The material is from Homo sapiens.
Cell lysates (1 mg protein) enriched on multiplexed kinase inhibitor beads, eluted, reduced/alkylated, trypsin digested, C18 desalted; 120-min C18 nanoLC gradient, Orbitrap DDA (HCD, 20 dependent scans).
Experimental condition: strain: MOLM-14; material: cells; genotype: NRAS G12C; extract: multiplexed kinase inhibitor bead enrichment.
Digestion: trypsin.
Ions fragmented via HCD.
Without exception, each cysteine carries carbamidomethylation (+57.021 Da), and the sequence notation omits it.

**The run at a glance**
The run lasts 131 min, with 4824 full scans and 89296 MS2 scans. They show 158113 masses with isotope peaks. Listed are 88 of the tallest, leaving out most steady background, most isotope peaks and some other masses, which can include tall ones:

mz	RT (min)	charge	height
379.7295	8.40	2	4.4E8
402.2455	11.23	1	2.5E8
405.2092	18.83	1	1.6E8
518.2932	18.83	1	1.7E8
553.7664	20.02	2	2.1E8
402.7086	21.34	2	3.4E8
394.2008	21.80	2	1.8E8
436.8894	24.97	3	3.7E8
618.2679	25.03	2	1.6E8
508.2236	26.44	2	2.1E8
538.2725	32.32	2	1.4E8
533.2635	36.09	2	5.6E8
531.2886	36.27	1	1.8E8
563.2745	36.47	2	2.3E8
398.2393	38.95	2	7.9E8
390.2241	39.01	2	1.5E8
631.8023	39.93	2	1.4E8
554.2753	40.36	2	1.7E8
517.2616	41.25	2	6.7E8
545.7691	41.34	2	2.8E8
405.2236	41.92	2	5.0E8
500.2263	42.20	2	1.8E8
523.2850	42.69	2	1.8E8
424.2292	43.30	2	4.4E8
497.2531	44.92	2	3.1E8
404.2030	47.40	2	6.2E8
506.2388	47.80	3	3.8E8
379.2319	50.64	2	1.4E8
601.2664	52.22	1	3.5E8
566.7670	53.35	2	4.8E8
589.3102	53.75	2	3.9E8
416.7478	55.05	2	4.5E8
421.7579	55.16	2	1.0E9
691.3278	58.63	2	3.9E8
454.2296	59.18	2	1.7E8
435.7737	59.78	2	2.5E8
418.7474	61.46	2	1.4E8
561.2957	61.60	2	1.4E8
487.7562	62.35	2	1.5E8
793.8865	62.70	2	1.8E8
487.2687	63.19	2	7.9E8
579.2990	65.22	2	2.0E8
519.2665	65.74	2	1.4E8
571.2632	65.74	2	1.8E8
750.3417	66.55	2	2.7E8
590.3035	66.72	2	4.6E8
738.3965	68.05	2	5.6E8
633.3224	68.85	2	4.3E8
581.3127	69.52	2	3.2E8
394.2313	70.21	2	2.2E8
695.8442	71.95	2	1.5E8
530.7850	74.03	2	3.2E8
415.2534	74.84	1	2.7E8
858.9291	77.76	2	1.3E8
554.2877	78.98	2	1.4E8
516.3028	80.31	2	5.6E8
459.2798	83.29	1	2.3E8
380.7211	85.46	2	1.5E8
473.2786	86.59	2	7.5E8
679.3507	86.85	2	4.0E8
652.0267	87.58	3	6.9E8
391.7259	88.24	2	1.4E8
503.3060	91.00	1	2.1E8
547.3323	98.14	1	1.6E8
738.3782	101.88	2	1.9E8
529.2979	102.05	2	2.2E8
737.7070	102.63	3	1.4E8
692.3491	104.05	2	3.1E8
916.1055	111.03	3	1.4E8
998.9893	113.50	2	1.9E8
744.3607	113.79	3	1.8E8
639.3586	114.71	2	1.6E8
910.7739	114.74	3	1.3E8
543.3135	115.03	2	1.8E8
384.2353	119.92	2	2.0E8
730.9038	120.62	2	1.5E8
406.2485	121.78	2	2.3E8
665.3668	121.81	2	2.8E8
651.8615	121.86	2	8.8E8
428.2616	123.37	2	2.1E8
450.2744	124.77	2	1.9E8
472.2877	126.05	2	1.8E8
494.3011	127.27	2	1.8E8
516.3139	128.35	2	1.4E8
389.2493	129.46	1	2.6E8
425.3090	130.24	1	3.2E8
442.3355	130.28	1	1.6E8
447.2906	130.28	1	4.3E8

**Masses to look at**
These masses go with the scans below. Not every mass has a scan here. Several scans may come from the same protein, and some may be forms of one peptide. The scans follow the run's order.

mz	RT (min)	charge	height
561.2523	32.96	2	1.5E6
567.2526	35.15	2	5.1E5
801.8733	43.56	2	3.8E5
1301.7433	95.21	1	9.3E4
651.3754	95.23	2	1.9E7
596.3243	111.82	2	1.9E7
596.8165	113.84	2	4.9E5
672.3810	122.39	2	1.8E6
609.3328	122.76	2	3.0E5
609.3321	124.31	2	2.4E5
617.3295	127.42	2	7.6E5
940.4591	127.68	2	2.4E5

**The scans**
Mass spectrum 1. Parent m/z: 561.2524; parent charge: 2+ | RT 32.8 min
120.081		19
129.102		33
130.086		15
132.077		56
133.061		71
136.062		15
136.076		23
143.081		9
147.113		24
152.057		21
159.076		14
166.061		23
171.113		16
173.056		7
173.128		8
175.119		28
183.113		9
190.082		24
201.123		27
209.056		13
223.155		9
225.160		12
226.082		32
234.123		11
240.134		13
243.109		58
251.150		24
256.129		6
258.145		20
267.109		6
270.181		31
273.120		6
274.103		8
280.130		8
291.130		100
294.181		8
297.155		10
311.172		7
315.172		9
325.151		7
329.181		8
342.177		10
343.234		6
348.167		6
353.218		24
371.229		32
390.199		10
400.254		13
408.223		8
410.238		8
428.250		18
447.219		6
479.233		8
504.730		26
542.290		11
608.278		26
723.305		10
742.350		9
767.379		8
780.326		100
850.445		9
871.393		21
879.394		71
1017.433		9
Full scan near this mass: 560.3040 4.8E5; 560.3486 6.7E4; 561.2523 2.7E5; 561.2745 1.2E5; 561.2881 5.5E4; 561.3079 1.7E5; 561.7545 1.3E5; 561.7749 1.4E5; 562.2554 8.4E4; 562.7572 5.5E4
Annotated peaks: 780.326 y6, 879.394 y7, 243.109 b2, 226.082 b2-17, 175.119 y1, 608.278 y4, 723.305 y5, 342.177 b3, 479.233 y3, 325.151 b3-17, 348.167 y2-17
ID: NQVGDENW(kyn)R
Estimated probability: 90%
Protein: Transportin-1 (TNPO1, Q92973)

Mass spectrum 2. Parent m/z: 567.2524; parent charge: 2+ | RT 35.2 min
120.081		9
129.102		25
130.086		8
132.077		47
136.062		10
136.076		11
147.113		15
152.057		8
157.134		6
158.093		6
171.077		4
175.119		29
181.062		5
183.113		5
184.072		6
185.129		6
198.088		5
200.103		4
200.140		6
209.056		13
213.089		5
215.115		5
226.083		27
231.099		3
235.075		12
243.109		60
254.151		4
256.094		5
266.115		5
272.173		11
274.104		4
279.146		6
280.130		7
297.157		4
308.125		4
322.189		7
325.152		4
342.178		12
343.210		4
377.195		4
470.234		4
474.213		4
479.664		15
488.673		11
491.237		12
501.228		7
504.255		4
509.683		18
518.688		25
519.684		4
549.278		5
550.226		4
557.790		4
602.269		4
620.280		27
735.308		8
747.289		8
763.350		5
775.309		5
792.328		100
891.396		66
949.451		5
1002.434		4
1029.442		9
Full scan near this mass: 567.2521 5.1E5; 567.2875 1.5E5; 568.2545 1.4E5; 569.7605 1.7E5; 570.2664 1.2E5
Compared with scan 1, this peptide measures about 12.00 Da heavier. Recurring here: that scan's b2, b3 and y1. Moved by the same mass: scan 1's y3 to 491.237, y4 to 620.280, y5 to 735.308, y6 to 792.328, y7 to 891.396.
Annotated peaks: 792.328 y6, 891.396 y7, 243.109 b2, 175.119 y1, 226.083 b2-17, 620.280 y4, 342.178 b3, 491.237 y3, 735.308 y5, 501.228 y8-18^2+, 158.093 y1-17, 775.309 y6-17, 215.115 a2, 1002.434 y8-17, 377.195 y2, 474.213 y3-17, 602.269 y4-18, 325.152 b3-17
ID: NQVGDENW(ox)R
Estimated probability: 90%
Protein: Transportin-1 (TNPO1, Q92973)

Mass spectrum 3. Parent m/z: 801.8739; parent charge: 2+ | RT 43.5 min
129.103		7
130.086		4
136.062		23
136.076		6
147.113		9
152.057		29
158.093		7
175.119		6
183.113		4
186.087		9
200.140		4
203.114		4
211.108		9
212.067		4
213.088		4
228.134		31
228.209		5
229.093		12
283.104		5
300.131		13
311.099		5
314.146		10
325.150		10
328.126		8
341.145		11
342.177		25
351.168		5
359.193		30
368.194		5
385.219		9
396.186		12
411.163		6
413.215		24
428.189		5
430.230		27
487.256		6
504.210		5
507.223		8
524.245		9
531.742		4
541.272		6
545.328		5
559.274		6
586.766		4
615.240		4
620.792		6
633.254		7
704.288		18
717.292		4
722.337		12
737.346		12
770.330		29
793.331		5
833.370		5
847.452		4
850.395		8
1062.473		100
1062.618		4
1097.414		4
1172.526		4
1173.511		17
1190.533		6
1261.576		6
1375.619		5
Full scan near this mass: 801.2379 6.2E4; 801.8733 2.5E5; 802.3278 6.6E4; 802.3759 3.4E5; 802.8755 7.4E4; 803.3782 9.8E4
Annotated peaks: 1062.473 y9, 228.134 b2, 359.193 y3, 430.230 y4, 342.177 b3, 413.215 b4, 704.288 int PDQYEA, 1173.511 b10, 300.131 int NNA, 229.093 int NN, 722.337 y6, 396.186 b4-17, 341.145 int QPD, 314.146 int NAQ, 325.150 b3-17, 147.113 y1, 186.087 int NA, 211.108 b2-17, 524.245 b5-17, 385.219 a4, 850.395 y7, 129.103 y1-18, 158.093 int NA-28, 633.254 int PDQYE, 1261.576 y11, 136.076 imm(Y), 541.272 b5, 559.274 y5, 1190.533 y10, 504.210 int PDQY, 428.189 int NNAQ, 833.370 y7-17, 1375.619 y12, 531.742 y9^2+, 213.088 int PD, 130.086 y1-17, 200.140 a2, 586.766 y10-18^2+, 1172.526 y10-18
ID: LNNAQPDQYEAPDK
Estimated probability: 99%
Protein: Transportin-1 (TNPO1, Q92973)

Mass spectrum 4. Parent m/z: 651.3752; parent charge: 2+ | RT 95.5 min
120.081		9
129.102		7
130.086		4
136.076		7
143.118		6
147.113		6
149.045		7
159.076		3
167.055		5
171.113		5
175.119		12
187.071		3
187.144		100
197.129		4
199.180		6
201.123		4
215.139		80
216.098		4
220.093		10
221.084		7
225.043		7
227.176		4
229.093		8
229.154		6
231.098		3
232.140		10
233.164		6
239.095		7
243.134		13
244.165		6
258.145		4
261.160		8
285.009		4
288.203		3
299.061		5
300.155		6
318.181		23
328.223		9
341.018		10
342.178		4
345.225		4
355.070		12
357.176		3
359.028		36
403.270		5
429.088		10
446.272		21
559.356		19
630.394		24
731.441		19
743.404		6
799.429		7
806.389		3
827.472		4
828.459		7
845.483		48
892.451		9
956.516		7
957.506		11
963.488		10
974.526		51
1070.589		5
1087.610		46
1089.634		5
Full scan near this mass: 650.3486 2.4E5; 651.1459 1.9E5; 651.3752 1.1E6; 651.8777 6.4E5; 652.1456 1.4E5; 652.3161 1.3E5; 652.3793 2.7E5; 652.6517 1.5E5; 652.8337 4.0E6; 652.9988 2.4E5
Annotated peaks: 187.144 a2, 215.139 b2, 974.526 y9, 845.483 y8, 1087.610 y10, 630.394 y6, 446.272 y4, 559.356 y5, 731.441 y7, 243.134 int LE, 175.119 y1, 957.506 y9-17, 232.140 y2, 328.223 b3, 828.459 y8-17, 956.516 y9-18, 143.118 int IG-28, 199.180 int LL-28, 171.113 int IG, 345.225 y3, 216.098 int NT, 227.176 int LL, 827.472 y8-18, 197.129 b2-18, 357.176 int LEN
ID: TLLENTAITIGR
Estimated probability: 99%
Protein: Transportin-1 (TNPO1, Q92973)

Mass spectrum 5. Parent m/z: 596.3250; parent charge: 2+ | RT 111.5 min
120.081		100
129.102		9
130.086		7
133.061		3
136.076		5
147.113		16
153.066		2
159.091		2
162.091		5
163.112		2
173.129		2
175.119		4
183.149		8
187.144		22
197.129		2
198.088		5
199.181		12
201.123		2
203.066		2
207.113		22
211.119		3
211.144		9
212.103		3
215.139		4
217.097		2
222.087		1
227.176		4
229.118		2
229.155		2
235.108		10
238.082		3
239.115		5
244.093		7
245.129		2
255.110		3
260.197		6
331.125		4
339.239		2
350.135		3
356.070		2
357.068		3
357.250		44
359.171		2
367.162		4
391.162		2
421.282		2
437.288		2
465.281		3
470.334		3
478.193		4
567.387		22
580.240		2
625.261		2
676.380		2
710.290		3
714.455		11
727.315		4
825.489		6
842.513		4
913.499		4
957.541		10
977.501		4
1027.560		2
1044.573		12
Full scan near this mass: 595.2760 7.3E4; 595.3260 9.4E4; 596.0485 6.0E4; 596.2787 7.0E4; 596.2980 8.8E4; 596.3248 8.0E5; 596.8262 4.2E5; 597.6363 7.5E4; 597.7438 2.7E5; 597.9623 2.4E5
Annotated peaks: 120.081 imm(F), 357.250 y3, 207.113 a2, 567.387 y5, 147.113 y1, 1044.573 y9, 714.455 y6, 957.541 y8, 235.108 b2, 129.102 y1-18, 211.144 int PL, 183.149 int PL-28, 130.086 y1-17, 244.093 int DQ, 825.489 y7-17, 260.197 y2, 331.125 int SDQ, 478.193 b4, 842.513 y7, 470.334 y4, 350.135 b3, 217.097 b2-18, 203.066 int SD, 391.162 int DQF, 339.239 y3-18, 245.129 int FP, 625.261 b5, 421.282 int PLPL
ID: FSDQFPLPLK
Estimated probability: 99%
Protein: Transportin-1 (TNPO1, Q92973)

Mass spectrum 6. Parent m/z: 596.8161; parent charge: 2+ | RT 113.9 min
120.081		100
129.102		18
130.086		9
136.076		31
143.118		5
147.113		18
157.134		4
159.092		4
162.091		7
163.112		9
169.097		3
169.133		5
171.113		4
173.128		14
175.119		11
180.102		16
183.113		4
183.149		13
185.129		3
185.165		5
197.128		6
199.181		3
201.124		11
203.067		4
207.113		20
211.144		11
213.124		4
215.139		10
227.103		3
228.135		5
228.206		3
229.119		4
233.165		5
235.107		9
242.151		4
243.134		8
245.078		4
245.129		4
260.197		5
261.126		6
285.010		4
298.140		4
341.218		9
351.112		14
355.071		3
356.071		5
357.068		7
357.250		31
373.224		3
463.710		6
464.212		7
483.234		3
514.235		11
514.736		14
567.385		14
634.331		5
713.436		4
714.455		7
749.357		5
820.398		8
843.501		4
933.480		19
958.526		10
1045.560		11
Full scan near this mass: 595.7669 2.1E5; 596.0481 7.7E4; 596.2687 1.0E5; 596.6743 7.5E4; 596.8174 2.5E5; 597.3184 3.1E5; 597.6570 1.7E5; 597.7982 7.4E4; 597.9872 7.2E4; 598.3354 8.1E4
Against scan 5, the neutral mass is about 0.98 Da heavier. Shared peaks include scan 5's b2, y1, y2, y3, y5 and y6. Moved by the same mass: that scan's y7 to 843.501, y8 to 958.526, y9 to 1045.560.
Annotated peaks: 120.081 imm(F), 357.250 y3, 207.113 a2, 147.113 y1, 129.102 y1-18, 567.385 y5, 1045.560 y9, 958.526 y8, 130.086 y1-17, 235.107 b2, 714.455 y6, 260.197 y2, 843.501 y7
ID: FSDQ(deam)FPLPLK
Estimated probability: 99%
Protein: Transportin-1 (TNPO1, Q92973)

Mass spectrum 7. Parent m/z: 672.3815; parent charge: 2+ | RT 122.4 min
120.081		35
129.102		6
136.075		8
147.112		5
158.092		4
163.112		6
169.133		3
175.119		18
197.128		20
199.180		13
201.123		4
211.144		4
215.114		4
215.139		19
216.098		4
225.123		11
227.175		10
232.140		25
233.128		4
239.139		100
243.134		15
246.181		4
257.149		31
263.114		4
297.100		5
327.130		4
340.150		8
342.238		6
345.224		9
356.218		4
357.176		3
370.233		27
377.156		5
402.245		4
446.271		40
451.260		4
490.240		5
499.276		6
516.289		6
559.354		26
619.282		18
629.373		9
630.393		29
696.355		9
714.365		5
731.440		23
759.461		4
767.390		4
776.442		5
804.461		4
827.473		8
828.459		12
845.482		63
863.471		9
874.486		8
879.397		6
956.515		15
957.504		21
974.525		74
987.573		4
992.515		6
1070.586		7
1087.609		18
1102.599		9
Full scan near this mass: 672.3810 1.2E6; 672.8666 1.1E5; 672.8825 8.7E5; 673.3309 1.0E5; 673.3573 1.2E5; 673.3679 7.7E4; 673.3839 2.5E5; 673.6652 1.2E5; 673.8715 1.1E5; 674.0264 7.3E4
Relative to scan 4, the neutral mass is about 42.01 Da heavier. Shared peaks include scan 4's y3, y4, y5, y6, y7, y8, y9 and y10. Moved by the same mass: that scan's b2 to 257.149, b3 to 370.233.
Annotated peaks: 239.139 b2-18, 974.525 y9, 845.482 y8, 446.271 y4, 257.149 b2, 630.393 y6, 370.233 b3, 559.354 y5, 232.140 y2, 731.440 y7, 957.504 y9-17, 197.128 int IT-18, 215.139 int IT, 1087.609 y10, 175.119 y1, 243.134 int LE, 956.515 y9-18, 199.180 int LL-28, 828.459 y8-17, 225.123 int LE-18, 227.175 int LL, 696.355 b6-18, 345.224 y3, 827.473 y8-18, 1070.586 y10-17, 499.276 b4, 342.238 a3, 714.365 b6, 216.098 int NT, 215.114 y2-17, 767.390 b7-18, 356.218 int LLE, 158.092 y1-17, 357.176 int LEN
ID: (ac)-TLLENTAITIGR
Estimated probability: 90%
Protein: Transportin-1 (TNPO1, Q92973)

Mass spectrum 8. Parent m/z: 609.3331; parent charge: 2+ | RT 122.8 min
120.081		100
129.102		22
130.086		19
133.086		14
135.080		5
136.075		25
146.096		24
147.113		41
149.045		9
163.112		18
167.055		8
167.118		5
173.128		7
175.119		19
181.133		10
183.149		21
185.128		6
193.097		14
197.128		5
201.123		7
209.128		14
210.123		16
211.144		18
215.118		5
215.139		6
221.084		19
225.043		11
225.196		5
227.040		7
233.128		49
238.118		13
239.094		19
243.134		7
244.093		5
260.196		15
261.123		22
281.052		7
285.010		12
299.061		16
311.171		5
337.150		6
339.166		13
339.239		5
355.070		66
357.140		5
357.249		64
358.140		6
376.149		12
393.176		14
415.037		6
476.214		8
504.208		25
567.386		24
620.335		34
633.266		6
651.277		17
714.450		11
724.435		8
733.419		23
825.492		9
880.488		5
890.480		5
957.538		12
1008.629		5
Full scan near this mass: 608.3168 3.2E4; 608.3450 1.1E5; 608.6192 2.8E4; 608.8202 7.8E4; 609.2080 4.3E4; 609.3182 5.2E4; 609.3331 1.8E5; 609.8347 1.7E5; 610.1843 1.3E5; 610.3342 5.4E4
Relative to scan 5, the neutral mass is about 26.02 Da heavier. The peaks in common include scan 5's y1, y2, y3, y5, y6 and y8. Shifted by that mass: that scan's b2 to 261.123, b3 to 376.149, b4 to 504.208, b5 to 651.277.
Annotated peaks: 120.081 imm(F), 357.249 y3, 233.128 a2, 147.113 y1, 504.208 b4, 146.096 a1, 567.386 y5, 129.102 y1-18, 261.123 b2, 183.149 int PL-28, 130.086 y1-17, 211.144 int PL, 651.277 b5, 260.196 y2, 957.538 y8, 376.149 b3, 714.450 y6, 825.492 y7-17, 476.214 a4, 358.140 b3-18, 633.266 b5-18, 244.093 int DQ, 339.239 y3-18
ID: (+26)-FSDQFPLPLK
Estimated probability: 85%
Close rivals: another sequence or form (15%)
Protein: Transportin-1 (TNPO1, Q92973)

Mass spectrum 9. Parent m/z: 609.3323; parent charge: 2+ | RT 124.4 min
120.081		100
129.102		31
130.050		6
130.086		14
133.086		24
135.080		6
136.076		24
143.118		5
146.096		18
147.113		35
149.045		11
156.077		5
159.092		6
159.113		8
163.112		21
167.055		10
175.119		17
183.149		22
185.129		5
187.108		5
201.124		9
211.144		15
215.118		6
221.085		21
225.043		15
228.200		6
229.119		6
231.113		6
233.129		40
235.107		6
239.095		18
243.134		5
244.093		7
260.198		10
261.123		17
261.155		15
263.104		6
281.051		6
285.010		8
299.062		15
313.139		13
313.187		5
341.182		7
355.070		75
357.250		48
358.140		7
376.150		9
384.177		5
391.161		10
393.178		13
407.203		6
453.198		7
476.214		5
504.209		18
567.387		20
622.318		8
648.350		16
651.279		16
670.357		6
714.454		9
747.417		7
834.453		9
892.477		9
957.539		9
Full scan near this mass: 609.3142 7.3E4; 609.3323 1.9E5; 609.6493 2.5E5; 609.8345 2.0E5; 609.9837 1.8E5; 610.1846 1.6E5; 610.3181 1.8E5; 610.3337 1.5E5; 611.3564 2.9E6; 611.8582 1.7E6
Same precursor as scan 8, but 2 min later. The peaks in common include that scan's b4, b5, y1, y2, y3, y5, y6 and y8.
Annotated peaks: 120.081 imm(F), 357.250 y3, 233.129 a2, 147.113 y1, 129.102 y1-18, 567.387 y5, 146.096 a1, 504.209 b4, 261.123 b2, 651.279 b5, 130.086 y1-17, 260.198 y2, 391.161 int DQF, 957.539 y8, 714.454 y6, 376.150 b3, 358.140 b3-18, 476.214 a4
ID: (+26)-FSDQFPLPLK
Estimated probability: 85%
Close rivals: another sequence or form (15%)
Protein: Transportin-1 (TNPO1, Q92973)

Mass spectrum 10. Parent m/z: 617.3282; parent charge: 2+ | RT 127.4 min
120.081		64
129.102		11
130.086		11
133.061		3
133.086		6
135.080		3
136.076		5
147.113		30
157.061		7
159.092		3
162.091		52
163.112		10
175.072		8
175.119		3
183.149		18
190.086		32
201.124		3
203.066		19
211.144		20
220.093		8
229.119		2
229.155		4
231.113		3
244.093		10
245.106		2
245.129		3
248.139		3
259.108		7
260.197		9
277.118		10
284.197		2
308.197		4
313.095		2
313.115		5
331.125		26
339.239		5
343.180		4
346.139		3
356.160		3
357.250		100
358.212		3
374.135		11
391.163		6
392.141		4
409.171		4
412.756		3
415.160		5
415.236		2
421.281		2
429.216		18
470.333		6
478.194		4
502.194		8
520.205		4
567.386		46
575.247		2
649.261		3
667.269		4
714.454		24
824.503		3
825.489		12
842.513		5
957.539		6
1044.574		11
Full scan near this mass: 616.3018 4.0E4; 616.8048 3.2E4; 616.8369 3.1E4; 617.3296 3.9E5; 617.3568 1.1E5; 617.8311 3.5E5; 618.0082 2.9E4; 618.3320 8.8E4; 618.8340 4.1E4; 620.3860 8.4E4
Relative to scan 5, this peptide measures about 42.01 Da heavier. Shared peaks include that scan's y2, y3, y4, y5, y6, y7, y8 and y9. Shifted by that mass: that scan's b2 to 277.118, b3 to 392.141, b4 to 520.205, b5 to 667.269.
Annotated peaks: 357.250 y3, 120.081 imm(F), 162.091 a1, 567.386 y5, 190.086 b1, 147.113 y1, 331.125 int SDQ, 714.454 y6, 211.144 int PL, 203.066 int SD, 183.149 int PL-28, 825.489 y7-17, 129.102 y1-18, 374.135 b3-18, 130.086 y1-17, 1044.574 y9, 244.093 int DQ, 277.118 b2, 260.197 y2, 502.194 b4-18, 175.072 int SD-28, 259.108 b2-18, 470.333 y4, 391.163 int DQF, 957.539 y8, 313.115 int SDQ-18, 339.239 y3-18, 842.513 y7, 478.194 int SDQF, 308.197 int PLP, 520.205 b4, 392.141 b3, 667.269 b5, 245.129 int FP, 649.261 b5-18, 358.212 int FPL, 421.281 int PLPL, 284.197 y5^2+
ID: (ac)-FSDQFPLPLK
Estimated probability: 90%
Protein: Transportin-1 (TNPO1, Q92973)

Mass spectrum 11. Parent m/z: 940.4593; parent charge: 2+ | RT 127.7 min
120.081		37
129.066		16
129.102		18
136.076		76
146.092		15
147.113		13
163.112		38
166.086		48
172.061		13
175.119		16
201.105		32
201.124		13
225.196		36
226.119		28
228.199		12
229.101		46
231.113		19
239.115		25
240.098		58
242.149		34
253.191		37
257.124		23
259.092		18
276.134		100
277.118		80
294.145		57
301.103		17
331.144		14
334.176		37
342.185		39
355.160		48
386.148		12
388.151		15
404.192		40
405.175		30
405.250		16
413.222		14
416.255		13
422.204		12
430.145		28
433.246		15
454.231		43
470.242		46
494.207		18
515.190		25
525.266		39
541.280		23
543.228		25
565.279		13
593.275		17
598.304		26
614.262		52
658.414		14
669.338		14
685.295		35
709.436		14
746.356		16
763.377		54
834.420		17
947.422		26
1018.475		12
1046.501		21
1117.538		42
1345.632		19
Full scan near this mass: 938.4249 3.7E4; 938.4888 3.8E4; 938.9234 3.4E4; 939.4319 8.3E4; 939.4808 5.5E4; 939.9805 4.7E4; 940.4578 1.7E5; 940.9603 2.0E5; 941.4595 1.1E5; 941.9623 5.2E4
Annotated peaks: 276.134 y2-18, 277.118 y2-17, 136.076 imm(Y), 294.145 y2, 763.377 y6, 166.086 y1, 355.160 int PQE, 470.242 int PMLQ, 454.231 int PQEV, 1117.538 b10, 404.192 y3-18, 342.185 int PML, 525.266 int PQEVA, 334.176 b3, 120.081 imm(F), 405.175 y3-17, 598.304 int PMLQQ, 947.422 b8, 515.190 int CPQE, 1046.501 b9, 1345.632 b12, 593.275 b5, 834.420 y7, 746.356 y6-17, 405.250 a4, 433.246 b4, 413.222 int APML, 565.279 a5, 386.148 int CPQ, 422.204 y3
ID: LGYVCPQEVAPMLQQF
Estimated probability: 99%
Protein: Transportin-1 (TNPO1, Q92973) (or a close relative)

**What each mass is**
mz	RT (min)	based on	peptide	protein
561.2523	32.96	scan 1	NQVGDENW(kyn)R	TNPO1
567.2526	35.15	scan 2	NQVGDENW(ox)R	TNPO1
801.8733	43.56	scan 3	LNNAQPDQYEAPDK	TNPO1
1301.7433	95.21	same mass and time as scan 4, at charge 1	TLLENTAITIGR	TNPO1
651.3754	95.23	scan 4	TLLENTAITIGR	TNPO1
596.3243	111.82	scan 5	FSDQFPLPLK	TNPO1
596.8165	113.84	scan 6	FSDQ(deam)FPLPLK	TNPO1
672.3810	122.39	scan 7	(ac)-TLLENTAITIGR	TNPO1
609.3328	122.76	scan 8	(+26)-FSDQFPLPLK	TNPO1
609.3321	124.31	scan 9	(+26)-FSDQFPLPLK	TNPO1
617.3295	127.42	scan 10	(ac)-FSDQFPLPLK	TNPO1
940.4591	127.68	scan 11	LGYVCPQEVAPMLQQF	TNPO1 (or a close relative)

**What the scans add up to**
- Scans 1, 2, 3, 4, 5, 6, 7, 8, 9, 10 and 11: 5 peptides of Transportin-1 (TNPO1, Q92973). These scans cover residues 633-646, 774-801, 870-878 and 880-889 of its 898 residues. 1 of the peptides could also come from a close relative.